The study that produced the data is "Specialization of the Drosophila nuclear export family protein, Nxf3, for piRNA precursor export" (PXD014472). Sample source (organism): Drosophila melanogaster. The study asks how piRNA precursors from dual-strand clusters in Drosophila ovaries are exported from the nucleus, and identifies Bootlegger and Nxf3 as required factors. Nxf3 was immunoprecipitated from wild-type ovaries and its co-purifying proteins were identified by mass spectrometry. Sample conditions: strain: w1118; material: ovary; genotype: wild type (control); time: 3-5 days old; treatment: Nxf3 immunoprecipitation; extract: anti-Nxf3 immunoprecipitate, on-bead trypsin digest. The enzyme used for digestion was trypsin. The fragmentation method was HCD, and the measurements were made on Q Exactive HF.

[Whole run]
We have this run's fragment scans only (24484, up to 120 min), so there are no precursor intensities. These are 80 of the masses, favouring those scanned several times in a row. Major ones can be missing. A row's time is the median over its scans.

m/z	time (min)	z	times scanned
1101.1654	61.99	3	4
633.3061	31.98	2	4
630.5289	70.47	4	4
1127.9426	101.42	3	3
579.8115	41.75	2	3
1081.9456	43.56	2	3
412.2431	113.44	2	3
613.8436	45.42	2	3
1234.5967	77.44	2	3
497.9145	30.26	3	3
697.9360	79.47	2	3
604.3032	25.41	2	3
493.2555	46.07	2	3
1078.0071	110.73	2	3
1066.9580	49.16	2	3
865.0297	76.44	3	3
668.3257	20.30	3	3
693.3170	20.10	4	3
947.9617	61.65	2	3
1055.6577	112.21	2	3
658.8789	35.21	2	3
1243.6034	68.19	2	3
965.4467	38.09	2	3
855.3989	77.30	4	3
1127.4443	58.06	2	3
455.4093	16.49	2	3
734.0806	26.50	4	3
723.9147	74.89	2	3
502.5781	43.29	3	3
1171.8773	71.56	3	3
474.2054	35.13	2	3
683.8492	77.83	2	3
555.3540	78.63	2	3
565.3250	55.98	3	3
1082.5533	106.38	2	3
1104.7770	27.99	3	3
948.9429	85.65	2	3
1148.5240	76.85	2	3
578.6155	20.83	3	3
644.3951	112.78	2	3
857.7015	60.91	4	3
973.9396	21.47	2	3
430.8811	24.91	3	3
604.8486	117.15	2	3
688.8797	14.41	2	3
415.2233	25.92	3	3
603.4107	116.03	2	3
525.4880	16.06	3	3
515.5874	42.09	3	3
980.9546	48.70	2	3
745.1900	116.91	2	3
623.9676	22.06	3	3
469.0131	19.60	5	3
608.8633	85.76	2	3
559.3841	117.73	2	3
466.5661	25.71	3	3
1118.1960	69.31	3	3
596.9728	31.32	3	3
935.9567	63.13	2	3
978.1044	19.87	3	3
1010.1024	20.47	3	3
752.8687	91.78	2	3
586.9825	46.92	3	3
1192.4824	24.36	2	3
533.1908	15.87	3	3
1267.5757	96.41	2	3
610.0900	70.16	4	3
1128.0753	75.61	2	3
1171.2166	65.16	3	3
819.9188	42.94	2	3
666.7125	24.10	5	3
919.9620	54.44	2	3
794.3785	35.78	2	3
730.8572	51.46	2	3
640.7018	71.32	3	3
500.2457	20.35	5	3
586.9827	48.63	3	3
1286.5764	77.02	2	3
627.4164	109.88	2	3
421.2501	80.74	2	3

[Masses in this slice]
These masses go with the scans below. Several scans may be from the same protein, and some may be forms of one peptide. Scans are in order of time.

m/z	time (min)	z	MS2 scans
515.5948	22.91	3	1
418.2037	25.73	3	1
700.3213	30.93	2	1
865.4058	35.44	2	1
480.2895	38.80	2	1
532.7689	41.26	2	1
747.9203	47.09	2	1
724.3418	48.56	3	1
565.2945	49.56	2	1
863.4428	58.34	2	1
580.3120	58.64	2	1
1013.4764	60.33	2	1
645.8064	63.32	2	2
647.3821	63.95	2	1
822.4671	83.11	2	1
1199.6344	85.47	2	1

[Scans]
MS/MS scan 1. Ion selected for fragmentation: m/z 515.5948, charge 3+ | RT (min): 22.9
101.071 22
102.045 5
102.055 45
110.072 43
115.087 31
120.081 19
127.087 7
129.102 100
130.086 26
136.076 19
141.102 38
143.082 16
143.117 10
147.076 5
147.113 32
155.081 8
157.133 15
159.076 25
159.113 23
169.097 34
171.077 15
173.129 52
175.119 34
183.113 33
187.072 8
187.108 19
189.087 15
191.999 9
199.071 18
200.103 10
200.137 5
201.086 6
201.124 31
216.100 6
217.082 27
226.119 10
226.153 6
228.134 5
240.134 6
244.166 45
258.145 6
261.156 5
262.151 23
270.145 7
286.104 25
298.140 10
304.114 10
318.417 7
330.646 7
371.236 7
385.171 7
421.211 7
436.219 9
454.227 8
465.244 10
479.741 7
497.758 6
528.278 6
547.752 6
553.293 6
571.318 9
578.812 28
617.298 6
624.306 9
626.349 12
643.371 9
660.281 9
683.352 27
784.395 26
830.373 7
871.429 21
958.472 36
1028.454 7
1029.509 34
Peak identities: imm. E (102.055), imm. H (110.072), a_2 (173.129), y_1 (175.119), b_2-H2O (183.113), b_2 (201.124), int(SVA-H2O) (240.134), int(SVA) (258.145), int(SES-H2O) (286.104), int(SES) (304.114), y_8 2+ (436.219), y_9 2+ (479.741), y_5 (626.349), y_6 (683.352), y_7 (784.395), y_8 (871.429), y_9 (958.472), y_10 (1029.509)
Sequence: LSESVASSTGSNLHR
Match confidence: near certain

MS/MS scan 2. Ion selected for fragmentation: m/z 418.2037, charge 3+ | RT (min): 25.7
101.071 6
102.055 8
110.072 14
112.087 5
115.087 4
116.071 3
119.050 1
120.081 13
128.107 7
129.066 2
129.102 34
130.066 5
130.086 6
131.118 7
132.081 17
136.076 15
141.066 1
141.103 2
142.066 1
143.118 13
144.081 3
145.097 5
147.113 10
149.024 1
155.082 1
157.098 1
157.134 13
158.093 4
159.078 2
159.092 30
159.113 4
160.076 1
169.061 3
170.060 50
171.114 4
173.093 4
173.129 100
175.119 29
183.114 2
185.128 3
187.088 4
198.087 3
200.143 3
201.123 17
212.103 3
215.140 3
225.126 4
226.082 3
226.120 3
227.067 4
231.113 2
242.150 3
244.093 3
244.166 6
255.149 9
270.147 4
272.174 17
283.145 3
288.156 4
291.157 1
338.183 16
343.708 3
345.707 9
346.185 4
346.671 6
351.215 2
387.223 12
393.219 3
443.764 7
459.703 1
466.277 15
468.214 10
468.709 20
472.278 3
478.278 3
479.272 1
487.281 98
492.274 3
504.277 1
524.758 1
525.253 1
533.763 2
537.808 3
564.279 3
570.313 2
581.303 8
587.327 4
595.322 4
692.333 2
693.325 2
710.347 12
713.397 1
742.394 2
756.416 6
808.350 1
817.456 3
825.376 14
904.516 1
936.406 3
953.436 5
Peak identities: imm. Q (101.071), imm. E (102.055), imm. R-NH3 (112.087), imm. Y (136.076), y_1-NH3 (158.093), imm. W (159.092), y_1 (175.119), a_2 (272.174), y_4 2+ (291.157), y_2 (338.183), y_5-H2O 2+ (346.671), y_3 (466.277), y_7-H2O 2+ (468.214), y_7-NH3 2+ (468.709), y_8-H2O 2+ (524.758), y_8 2+ (533.763), y_4-NH3 (564.279), y_4 (581.303), y_5-H2O (692.333), y_5-NH3 (693.325), y_5 (710.347), y_6-NH3 (808.350), y_6 (825.376), y_7-NH3 (936.406), y_7 (953.436)
Sequence: WIQDEDKYR
Match confidence: near certain

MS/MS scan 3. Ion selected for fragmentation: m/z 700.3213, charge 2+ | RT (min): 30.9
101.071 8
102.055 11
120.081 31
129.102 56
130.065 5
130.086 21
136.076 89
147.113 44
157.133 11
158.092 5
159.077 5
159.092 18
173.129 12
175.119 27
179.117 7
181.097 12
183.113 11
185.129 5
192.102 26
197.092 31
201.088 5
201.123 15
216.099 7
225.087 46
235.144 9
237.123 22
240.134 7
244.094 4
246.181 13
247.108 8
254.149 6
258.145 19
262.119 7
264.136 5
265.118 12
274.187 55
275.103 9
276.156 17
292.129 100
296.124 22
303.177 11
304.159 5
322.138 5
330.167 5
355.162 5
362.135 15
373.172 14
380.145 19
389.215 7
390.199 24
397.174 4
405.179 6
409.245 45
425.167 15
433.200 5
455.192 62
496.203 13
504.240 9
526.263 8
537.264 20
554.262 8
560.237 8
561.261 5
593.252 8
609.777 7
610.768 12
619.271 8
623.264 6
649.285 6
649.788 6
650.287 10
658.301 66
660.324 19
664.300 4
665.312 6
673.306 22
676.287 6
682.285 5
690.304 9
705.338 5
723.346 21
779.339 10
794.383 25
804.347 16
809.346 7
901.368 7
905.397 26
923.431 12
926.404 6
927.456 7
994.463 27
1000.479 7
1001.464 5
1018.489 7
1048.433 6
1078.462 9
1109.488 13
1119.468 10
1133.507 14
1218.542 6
Peak identities: imm. Y (136.076), y_1-NH3 (158.092), y_1 (175.119), a_2 (237.123), b_2-H2O (247.108), b_2 (265.118), y_2 (274.187), int(TDL) (330.167), b_3-H2O (362.135), b_3 (380.145), y_3 (389.215), y_4 (504.240), y_5 (619.271), y_6 (690.304), y_7 (804.347), y_8 (905.397), y_9 (1018.489), y_10 (1133.507)
Sequence: YTDLTNADDDVR at M+2
Match confidence: near certain

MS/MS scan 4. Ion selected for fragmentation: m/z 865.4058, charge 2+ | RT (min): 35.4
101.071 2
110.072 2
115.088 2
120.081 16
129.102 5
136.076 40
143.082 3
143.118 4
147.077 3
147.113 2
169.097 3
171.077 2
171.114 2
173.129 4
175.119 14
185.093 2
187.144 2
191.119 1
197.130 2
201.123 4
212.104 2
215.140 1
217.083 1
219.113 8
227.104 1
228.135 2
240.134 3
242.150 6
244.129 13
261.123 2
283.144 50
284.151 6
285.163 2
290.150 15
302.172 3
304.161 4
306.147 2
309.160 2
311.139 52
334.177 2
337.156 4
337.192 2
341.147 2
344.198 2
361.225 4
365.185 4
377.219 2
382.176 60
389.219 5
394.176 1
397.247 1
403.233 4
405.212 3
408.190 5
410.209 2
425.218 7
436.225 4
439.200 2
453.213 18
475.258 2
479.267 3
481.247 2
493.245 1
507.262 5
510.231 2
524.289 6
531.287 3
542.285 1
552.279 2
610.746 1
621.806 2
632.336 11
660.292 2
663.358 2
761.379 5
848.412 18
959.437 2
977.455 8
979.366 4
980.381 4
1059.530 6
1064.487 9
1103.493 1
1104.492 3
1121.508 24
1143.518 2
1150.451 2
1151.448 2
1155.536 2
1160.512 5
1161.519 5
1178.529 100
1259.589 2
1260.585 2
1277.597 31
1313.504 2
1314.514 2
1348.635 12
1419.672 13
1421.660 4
Peak identities: imm. Q (101.071), int(AA-CO) (115.088), imm. F (120.081), imm. Y (136.076), int(AA) (143.082), int(AV-CO) (143.118), int(AV) (171.114), y_1 (175.119), int(FA-CO) (191.119), int(SE) (217.083), int(FA) (219.113), int(QV) (228.135), int(AAV) (242.150), a_2 (283.144), int(FAA) (290.150), y_2 (304.161), b_2 (311.139), b_3 (382.176), int(FAAV) (389.219), y_3 (403.233), a_4 (425.218), b_4 (453.213), a_5 (524.289), y_4 (531.287), b_5 (552.279), y_5 (632.336), y_6 (761.379), y_7 (848.412), y_8-H2O (959.437), y_8 (977.455), y_9 (1064.487), y_10-H2O (1103.493), y_10 (1121.508), y_11-H2O (1160.512), y_11-H2O 13C (1161.519), y_11 (1178.529), y_12-H2O (1259.589), y_12-H2O 13C (1260.585), y_12 (1277.597), y_13 (1348.635), y_14 (1419.672)
Sequence: YFAAVGGSESETQVER
Match confidence: near certain

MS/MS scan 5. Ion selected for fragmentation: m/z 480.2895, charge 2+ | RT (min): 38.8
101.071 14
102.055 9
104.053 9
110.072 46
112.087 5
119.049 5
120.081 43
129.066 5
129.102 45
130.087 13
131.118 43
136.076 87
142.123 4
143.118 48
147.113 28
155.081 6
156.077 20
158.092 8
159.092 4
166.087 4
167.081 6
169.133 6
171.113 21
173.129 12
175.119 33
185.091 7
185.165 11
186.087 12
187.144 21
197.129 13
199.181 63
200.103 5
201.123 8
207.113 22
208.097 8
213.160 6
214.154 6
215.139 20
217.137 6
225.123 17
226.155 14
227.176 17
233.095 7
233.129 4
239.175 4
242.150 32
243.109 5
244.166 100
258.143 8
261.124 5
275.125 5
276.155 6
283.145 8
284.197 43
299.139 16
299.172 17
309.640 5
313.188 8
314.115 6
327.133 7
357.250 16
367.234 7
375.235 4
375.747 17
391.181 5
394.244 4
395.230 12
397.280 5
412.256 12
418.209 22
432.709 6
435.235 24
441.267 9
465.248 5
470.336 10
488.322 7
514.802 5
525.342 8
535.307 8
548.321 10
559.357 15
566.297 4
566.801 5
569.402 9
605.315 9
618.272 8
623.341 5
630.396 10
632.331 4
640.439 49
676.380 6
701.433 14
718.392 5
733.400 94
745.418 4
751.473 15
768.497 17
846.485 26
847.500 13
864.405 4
Peak identities: imm. Q (101.071), imm. R-NH3 (112.087), imm. Y (136.076), y_1-NH3 (158.092), y_1 (175.119), a_2 (199.181), b_2 (227.176), b_3 (284.197), int(LGQ) (299.172), b_4-H2O (394.244), b_4-NH3 (395.230), b_4 (412.256), y_3-NH3 (418.209), y_3 (435.235), b_5 (525.342), y_4 (548.321), y_5 (676.380), y_6 (733.400), y_7 (846.485)
Sequence: ILGQIPYR
Match confidence: near certain

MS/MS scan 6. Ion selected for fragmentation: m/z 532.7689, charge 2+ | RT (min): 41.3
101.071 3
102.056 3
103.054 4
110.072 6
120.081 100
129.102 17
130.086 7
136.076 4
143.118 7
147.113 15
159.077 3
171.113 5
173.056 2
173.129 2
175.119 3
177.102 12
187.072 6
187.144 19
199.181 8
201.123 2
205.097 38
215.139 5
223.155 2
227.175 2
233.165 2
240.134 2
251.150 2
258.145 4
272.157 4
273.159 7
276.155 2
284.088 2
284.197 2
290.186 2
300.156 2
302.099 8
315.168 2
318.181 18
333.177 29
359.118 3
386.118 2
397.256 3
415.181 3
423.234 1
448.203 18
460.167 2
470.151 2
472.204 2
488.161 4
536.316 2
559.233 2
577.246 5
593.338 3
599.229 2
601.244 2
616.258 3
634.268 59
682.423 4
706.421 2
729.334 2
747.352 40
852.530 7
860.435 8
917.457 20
Peak identities: no ion series assigned
Sequence: no confident match

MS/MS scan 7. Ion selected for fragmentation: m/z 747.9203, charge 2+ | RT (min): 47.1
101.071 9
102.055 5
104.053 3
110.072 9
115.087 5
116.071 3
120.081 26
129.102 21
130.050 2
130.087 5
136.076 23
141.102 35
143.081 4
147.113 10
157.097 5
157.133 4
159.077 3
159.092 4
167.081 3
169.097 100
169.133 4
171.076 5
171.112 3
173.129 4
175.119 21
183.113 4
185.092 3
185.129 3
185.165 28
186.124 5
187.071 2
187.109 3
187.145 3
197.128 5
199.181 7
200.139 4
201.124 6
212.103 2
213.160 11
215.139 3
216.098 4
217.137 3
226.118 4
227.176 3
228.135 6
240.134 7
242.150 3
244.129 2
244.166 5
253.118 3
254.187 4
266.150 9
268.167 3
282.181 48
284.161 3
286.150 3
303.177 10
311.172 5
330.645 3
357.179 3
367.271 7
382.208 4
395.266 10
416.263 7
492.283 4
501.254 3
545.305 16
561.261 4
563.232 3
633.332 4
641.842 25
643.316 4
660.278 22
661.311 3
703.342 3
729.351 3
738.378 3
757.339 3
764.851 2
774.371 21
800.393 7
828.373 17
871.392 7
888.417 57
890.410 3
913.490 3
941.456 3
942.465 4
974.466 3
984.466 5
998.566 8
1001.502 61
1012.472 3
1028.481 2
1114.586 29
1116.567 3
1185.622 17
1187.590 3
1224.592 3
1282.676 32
Peak identities: imm. Q (101.071), imm. E (102.055), y_1 (175.119), a_2 (185.165), b_2 (213.160), int(VPA) (268.167), int(PAI) (282.181), y_2-NH3 (286.150), y_2 (303.177), int(PAIL) (395.266), y_3 (416.263), y_8 2+ (501.254), y_4 (545.305), y_11-NH3 2+ (633.332), y_11 2+ (641.842), y_6 (774.371), y_7-NH3 (871.392), y_7 (888.417), y_8-NH3 (984.466), y_8 (1001.502), y_9 (1114.586), y_10 (1185.622), y_11 (1282.676)
Sequence: IVPAILNNDEIQR
Match confidence: near certain

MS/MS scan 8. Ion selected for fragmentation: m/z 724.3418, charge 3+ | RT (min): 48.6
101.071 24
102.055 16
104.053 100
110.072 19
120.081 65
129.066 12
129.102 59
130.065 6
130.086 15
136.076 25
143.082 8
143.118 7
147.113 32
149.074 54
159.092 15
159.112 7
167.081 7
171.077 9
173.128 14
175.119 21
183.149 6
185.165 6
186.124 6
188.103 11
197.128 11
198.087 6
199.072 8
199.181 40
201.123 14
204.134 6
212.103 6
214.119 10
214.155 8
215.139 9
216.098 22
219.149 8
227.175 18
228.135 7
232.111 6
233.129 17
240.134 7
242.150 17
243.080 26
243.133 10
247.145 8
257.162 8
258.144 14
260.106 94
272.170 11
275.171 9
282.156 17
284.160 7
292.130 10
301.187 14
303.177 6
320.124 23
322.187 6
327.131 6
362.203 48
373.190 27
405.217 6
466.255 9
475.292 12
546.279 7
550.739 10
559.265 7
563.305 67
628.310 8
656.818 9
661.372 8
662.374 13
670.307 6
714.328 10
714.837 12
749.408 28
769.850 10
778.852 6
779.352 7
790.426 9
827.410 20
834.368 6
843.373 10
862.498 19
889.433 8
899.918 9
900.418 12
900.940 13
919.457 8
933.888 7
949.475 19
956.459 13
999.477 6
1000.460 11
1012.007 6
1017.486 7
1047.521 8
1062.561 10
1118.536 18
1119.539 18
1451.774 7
Peak identities: imm. Q (101.071), imm. E (102.055), imm. M (104.053), imm. H (110.072), y_1-H2O (129.102), y_1-NH3 (130.086), y_1 (147.113), imm. W (159.092), a_2 (232.111), b_2-NH3 (243.080), y_2-H2O (257.162), y_2-NH3 (258.144), b_2 (260.106), y_2 (275.171), y_3 (362.203), b_3 (373.190), y_4 (475.292), y_10 2+ (628.310), y_11 2+ (656.818), y_5 (661.372), y_12 2+ (714.328), y_13-H2O 2+ (769.850), y_13 2+ (778.852), y_13 2+ 13C (779.352), y_14-H2O 2+ (834.368), y_14 2+ (843.373), y_15 2+ (899.918), y_15 2+ 13C (900.418), y_7 (919.457), y_16 2+ (956.459), y_8 (1047.521), y_9 (1118.536), y_9 13C (1119.539)
Sequence: MQLLEEN[Deamidated]GHAQEEWISQK
Match confidence: near certain

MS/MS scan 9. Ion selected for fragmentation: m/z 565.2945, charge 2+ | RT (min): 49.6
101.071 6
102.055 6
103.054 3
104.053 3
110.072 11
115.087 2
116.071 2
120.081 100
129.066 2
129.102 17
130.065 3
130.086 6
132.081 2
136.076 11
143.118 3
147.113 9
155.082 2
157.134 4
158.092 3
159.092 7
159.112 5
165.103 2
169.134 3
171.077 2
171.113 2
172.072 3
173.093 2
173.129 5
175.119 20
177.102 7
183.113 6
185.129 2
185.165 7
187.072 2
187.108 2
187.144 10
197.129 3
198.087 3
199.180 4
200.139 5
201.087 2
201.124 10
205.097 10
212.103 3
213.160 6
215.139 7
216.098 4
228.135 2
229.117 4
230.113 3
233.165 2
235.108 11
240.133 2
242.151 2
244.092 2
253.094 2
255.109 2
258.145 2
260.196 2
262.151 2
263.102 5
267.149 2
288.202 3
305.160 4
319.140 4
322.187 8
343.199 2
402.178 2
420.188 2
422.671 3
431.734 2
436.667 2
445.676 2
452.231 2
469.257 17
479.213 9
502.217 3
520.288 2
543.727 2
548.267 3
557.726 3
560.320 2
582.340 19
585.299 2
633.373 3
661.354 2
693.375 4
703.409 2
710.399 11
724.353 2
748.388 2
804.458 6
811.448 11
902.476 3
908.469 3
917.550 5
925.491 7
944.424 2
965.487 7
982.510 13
Peak identities: imm. Q (101.071), imm. F (120.081), y_1-NH3 (158.092), int(GN) (172.072), y_1 (175.119), a_2 (177.102), int(NT-H2O) (198.087), b_2 (205.097), int(TQ-H2O) (212.103), int(NT) (216.098), int(TQ) (230.113), int(QI) (242.151), y_2-NH3 (305.160), b_3 (319.140), y_2 (322.187), int(TQI) (343.199), b_4-H2O (402.178), b_4 (420.188), y_3-NH3 (452.231), y_3 (469.257), y_4 (582.340), y_5-NH3 (693.375), y_5 (710.399), y_6 (811.448), y_7-NH3 (908.469), y_7 (925.491), y_8-NH3 (965.487), y_8 (982.510)
Sequence: FGNTQIFFR
Match confidence: near certain

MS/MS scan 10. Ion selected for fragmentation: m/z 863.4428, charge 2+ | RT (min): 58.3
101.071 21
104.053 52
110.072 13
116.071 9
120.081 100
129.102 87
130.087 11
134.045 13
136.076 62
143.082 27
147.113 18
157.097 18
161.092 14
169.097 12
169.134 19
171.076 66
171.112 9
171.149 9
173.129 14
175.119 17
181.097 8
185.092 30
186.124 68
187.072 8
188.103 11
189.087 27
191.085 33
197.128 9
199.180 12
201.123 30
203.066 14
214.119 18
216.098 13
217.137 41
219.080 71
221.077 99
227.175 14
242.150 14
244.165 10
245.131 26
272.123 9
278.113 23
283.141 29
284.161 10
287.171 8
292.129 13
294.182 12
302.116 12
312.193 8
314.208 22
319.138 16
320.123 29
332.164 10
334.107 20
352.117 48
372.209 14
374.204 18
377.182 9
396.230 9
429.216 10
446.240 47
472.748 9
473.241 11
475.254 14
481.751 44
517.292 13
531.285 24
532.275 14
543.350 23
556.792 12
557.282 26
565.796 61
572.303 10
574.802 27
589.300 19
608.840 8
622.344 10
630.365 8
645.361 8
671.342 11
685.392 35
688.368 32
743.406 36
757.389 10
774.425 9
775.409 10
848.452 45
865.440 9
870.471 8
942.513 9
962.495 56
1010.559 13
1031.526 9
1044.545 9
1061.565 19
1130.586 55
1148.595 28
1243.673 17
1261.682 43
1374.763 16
Peak identities: imm. M (104.053), y_1 (134.045), imm. Y (136.076), a_2 (161.092), b_2-H2O (171.076), int(SL-CO) (173.129), int(GK) (186.124), b_2 (189.087), int(MS-CO) (191.085), int(LI-CO) (199.180), int(SL) (201.123), y_2-H2O (203.066), int(NV) (214.119), int(IM-CO) (217.137), int(MS) (219.080), y_2 (221.077), int(LI) (227.175), int(IM) (245.131), int(YN) (278.113), int(TGK) (287.171), int(PTL-H2O) (294.182), int(PTL) (312.193), int(SLI) (314.208), int(IMS) (332.164), y_3-H2O (334.107), y_3 (352.117), b_4 (374.204), int(YNV) (377.182), b_9-H2O 2+ (472.748), b_9-NH3 2+ (473.241), int(PTLY) (475.254), b_9 2+ (481.751), b_10 2+ (531.285), b_11-H2O 2+ (565.796), b_6 (572.303), b_11 2+ (574.802), int(PTLYN) (589.300), b_12-H2O 2+ (622.344), b_7 (685.392), int(PTLYNV) (688.368), b_8 (848.452), b_9 (962.495), b_10-NH3 (1044.545), b_10 (1061.565), b_11-H2O (1130.586), b_11 (1148.595), b_12-H2O (1243.673), b_12 (1261.682), b_13 (1374.763)
Sequence: STGKPTLYNVSLIMSD
Match confidence: near certain

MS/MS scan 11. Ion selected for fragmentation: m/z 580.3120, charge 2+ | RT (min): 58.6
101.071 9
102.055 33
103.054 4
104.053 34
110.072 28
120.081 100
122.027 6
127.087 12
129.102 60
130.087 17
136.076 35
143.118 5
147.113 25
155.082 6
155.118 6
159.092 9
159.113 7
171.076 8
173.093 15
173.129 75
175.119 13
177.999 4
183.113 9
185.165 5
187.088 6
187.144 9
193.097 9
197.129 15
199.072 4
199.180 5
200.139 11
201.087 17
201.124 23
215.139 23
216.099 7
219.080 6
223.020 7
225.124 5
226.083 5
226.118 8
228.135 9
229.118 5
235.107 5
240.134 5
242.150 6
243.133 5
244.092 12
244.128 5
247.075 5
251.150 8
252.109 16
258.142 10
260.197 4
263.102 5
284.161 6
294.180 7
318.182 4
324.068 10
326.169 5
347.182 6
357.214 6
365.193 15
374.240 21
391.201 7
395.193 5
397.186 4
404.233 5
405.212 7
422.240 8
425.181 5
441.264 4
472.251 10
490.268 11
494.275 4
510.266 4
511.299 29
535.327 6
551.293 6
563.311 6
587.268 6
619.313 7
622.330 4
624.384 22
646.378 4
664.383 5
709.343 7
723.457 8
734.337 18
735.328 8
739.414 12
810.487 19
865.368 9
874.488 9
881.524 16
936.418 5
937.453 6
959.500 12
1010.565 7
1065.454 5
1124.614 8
Peak identities: imm. Q (101.071), imm. F (120.081), y_1-H2O (129.102), y_1-NH3 (130.087), imm. Y (136.076), y_1 (147.113), a_2 (173.129), b_2-H2O (183.113), b_2 (201.124), b_3-H2O (240.134), b_3 (258.142), y_2 (294.180), int(GFI) (318.182), int(LGYG) (391.201), y_3-NH3 (405.212), y_3 (422.240), int(GYGF) (425.181), y_4 (535.327), y_6 (739.414), y_8 (959.500)
Sequence: SLGYGFIQFK
Match confidence: near certain

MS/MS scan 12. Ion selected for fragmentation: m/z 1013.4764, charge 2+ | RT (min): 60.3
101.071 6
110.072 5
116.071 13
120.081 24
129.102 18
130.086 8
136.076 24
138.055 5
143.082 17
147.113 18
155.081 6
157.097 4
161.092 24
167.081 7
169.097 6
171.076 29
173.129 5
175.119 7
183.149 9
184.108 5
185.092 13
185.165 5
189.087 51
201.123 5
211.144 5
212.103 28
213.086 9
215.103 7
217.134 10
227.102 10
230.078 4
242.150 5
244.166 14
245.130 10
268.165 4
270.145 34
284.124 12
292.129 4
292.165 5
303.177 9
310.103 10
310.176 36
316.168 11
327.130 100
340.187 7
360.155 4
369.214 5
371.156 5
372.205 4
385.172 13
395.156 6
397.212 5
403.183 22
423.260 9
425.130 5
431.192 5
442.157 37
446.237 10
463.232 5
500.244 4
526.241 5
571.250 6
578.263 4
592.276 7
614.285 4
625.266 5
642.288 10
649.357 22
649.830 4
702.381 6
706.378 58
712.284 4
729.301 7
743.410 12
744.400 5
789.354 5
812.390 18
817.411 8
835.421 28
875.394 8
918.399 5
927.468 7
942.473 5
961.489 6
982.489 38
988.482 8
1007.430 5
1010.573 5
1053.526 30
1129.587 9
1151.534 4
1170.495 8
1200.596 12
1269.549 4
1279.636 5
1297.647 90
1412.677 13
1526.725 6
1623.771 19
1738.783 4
Peak identities: imm. F (120.081), y_1-H2O (129.102), y_1-NH3 (130.086), imm. Y (136.076), y_1 (147.113), int(GP) (155.081), a_2 (161.092), b_2-H2O (171.076), int(TV-CO) (173.129), int(PN-CO) (184.108), int(DP-CO) (185.092), b_2 (189.087), int(TV) (201.123), int(PN) (212.103), int(DP) (213.086), int(VD) (215.103), int(PF-CO) (217.134), int(PE) (227.102), int(ND) (230.078), int(PF) (245.130), b_3-H2O (270.145), int(EGP) (284.124), y_2-H2O (292.165), y_2 (310.176), int(PFA) (316.168), int(DPN) (327.130), int(PEI) (340.187), int(DPF) (360.155), b_4-H2O (385.172), int(GPEI) (397.212), b_4 (403.183), y_3 (423.260), int(DPFA) (431.192), int(DPND) (442.157), int(PFAF) (463.232), int(PNDPF) (571.250), int(PFAFE) (592.276), int(PNDPFA) (642.288), y_5 (649.357), y_6 (706.378), b_7-NH3 (712.284), b_7 (729.301), y_14 2+ (812.390), y_7-H2O (817.411), y_7 (835.421), y_8 (982.489), y_9 (1053.526), y_10 (1200.596), y_11-H2O (1279.636), y_11 (1297.647), y_12 (1412.677), y_13 (1526.725), y_14 (1623.771), y_15 (1738.783)
Sequence: STVDPNDPFAFEGPEIYK
Match confidence: near certain

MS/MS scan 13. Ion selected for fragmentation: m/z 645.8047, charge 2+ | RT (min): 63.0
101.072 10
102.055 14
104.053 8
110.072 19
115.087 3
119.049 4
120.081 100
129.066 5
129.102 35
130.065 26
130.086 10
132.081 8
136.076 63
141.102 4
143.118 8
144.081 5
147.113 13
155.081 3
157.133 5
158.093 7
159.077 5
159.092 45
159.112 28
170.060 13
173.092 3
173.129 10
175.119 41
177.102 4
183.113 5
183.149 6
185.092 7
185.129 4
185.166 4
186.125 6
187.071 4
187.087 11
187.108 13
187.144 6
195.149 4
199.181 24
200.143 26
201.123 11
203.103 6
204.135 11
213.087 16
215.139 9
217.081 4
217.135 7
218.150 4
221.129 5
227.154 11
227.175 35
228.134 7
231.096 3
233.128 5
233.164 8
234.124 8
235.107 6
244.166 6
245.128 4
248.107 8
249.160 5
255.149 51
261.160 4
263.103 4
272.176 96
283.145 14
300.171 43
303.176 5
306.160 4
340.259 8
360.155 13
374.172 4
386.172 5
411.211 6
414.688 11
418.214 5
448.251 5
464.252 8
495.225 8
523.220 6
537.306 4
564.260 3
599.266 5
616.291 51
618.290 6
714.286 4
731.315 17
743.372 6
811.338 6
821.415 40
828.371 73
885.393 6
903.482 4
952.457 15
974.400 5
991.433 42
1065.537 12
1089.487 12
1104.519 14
Peak identities: imm. M (104.053), imm. F (120.081), imm. Y (136.076), y_1-NH3 (158.093), imm. W (159.092), y_1 (175.119), int(PD-CO) (185.092), int(PD) (213.087), int(DF-CO) (235.107), int(DF) (263.103), a_2 (272.176), b_2 (300.171), y_2 (306.160), int(PDF) (360.155), y_6 2+ (414.688), int(YPDF) (523.220), y_4-NH3 (599.266), y_4 (616.291), y_5-NH3 (714.286), y_5 (731.315), y_6-NH3 (811.338), y_6 (828.371), y_7-NH3 (974.400), y_7 (991.433), y_8 (1104.519)
Sequence: WLYPDFYMR
Match confidence: near certain

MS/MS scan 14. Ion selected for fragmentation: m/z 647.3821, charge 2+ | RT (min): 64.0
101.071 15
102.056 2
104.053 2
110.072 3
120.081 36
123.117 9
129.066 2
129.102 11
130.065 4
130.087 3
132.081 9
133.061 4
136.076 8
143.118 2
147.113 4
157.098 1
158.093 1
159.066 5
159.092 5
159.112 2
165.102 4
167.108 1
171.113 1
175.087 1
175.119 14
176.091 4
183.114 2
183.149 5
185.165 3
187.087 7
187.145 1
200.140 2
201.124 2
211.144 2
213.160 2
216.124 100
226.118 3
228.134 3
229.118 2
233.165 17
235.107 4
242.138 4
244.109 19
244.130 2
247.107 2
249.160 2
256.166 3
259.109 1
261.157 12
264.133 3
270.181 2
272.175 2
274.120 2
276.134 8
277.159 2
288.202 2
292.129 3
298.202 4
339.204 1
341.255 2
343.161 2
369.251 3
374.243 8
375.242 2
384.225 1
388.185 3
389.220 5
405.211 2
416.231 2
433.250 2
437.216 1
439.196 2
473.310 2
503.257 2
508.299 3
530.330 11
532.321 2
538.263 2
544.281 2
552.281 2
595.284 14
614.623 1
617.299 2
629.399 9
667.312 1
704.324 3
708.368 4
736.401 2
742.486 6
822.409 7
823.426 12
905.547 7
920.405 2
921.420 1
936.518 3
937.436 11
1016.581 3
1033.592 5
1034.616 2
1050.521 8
Peak identities: imm. Q (101.071), imm. F (120.081), y_1-H2O (129.102), y_1-NH3 (130.087), imm. Y (136.076), y_1 (147.113), a_2 (233.165), y_2-NH3 (244.130), int(VGV) (256.166), b_2 (261.157), int(IVG) (270.181), int(IVGV) (369.251), y_3 (374.243), int(GVLN) (384.225), b_3 (389.220), int(QYI) (405.211), int(FQY) (439.196), y_4 (473.310), y_5 (530.330), b_4 (552.281), y_6 (629.399), y_7 (742.486), y_8 (905.547), b_9-NH3 (1016.581)
Sequence: LFQYIVGVLNK
Match confidence: near certain

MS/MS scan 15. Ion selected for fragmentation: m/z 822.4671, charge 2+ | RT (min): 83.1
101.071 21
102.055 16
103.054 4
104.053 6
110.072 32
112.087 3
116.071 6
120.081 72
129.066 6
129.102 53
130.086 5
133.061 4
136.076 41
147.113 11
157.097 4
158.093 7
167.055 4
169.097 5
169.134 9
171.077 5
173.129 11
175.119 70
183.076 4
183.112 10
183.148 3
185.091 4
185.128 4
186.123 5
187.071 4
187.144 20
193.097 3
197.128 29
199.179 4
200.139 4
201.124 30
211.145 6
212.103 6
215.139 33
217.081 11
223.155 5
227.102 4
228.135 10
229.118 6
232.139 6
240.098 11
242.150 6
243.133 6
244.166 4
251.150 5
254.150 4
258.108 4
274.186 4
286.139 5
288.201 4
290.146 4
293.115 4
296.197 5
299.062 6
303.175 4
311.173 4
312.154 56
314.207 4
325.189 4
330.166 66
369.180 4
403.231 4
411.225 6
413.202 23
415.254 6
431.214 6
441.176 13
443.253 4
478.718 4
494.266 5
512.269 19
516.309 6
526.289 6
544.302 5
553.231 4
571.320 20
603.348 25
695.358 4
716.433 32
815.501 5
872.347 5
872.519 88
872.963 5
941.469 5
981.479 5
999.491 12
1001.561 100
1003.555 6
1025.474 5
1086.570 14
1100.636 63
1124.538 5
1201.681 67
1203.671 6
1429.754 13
Peak identities: imm. E (102.055), imm. R-NH3 (112.087), int(GV-CO) (129.102), int(GV) (157.097), y_1-NH3 (158.093), int(TV-CO) (173.129), y_1 (175.119), int(TV-H2O) (183.112), int(EG) (187.071), a_2 (187.144), b_2-H2O (197.128), int(TV) (201.124), b_2 (215.139), int(TD) (217.081), int(DL) (229.118), int(VEG) (286.139), y_2 (290.146), int(LTV-H2O) (296.197), b_3-H2O (312.154), int(LTV) (314.207), b_3 (330.166), y_3 (403.231), a_4 (415.254), int(TDLT) (431.214), b_4 (443.253), y_4 (516.309), b_5-H2O (526.289), b_5 (544.302), y_5 (603.348), y_6 (716.433), y_7 (815.501), y_8 (872.519), y_9 (1001.561), y_10 (1100.636), y_11 (1201.681)
Sequence: LTDLTVEGVISLLDR
Match confidence: near certain

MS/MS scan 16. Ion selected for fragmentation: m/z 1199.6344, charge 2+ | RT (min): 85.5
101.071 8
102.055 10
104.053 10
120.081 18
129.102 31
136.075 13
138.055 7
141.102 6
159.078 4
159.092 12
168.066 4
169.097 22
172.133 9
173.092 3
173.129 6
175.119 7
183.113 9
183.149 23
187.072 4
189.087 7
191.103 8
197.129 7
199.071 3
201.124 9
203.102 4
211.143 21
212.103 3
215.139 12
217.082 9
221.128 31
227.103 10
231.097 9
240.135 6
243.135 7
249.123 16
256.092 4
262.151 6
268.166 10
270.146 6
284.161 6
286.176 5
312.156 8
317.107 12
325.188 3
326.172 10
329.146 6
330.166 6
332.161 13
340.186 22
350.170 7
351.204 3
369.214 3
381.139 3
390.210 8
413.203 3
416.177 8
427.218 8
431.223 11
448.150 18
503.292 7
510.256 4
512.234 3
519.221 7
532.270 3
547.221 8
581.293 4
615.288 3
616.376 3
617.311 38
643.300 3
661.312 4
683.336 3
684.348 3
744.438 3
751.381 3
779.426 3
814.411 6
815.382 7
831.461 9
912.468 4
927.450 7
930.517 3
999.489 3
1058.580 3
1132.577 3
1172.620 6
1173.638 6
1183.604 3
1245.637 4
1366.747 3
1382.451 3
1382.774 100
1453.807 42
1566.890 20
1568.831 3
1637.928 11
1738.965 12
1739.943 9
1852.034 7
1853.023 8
Peak identities: imm. Q (101.071), imm. M (104.053), y_1 (175.119), y_2 (262.151), int(LTA-H2O) (268.166), int(LTA) (286.176), int(SND) (317.107), int(PLN) (325.188), int(NDV) (329.146), y_3 (390.210), int(SNDV) (416.177), b_4 (448.150), y_4 (503.292), a_5 (519.221), b_5 (547.221), y_5 (616.376), y_6 (744.438), y_7 (831.461), b_9-H2O (927.450), b_10-NH3 (999.489), y_9 (1058.580), y_10 (1172.620), y_12 (1382.774), y_13 (1453.807), y_14 (1566.890), y_15 (1637.928), y_16 (1738.965), y_17 (1852.034), y_17 13C (1853.023)
Sequence: MSNDVLTALAPLNQVSQLLQSR
Match confidence: very likely

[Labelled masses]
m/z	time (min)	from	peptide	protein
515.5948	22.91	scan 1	LSESVASSTGSNLHR	Arms
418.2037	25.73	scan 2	WIQDEDKYR	didum
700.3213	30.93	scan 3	YTDLTNADDDVR at M+2	didum
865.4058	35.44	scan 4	YFAAVGGSESETQVER	didum
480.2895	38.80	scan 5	ILGQIPYR	Doa
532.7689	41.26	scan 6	no label	-
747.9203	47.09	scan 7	IVPAILNNDEIQR	didum
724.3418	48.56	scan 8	MQLLEEN[Deamidated]GHAQEEWISQK	didum
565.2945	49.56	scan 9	FGNTQIFFR	didum
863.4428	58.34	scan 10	STGKPTLYNVSLIMSD	-
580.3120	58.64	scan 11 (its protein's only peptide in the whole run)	SLGYGFIQFK	RRM domain-containing protein (Q9VT19) (rests on one peptide)
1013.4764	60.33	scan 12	STVDPNDPFAFEGPEIYK	Nap1
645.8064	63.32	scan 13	WLYPDFYMR	didum
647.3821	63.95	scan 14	LFQYIVGVLNK	didum
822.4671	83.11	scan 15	LTDLTVEGVISLLDR	Arms
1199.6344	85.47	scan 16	MSNDVLTALAPLNQVSQLLQSR	didum

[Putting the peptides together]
- Scans 1 and 15: 2 peptides of Ankyrin repeat-rich membrane spanning, isoform P (Arms, Q9W2I0). These scans cover residues 1079-1093 and 1335-1349 of its 1642 residues.
- Scans 2, 3, 4, 7, 8, 9, 13, 14 and 16: 9 peptides of Dilute class unconventional myosin, isoform C (didum, A1Z6Z8). These scans cover residues 180-195, 421-431, 716-724, 750-767, 1015-1032, 1459-1470, 1564-1576 and 1678-1699 of its 1800 residues.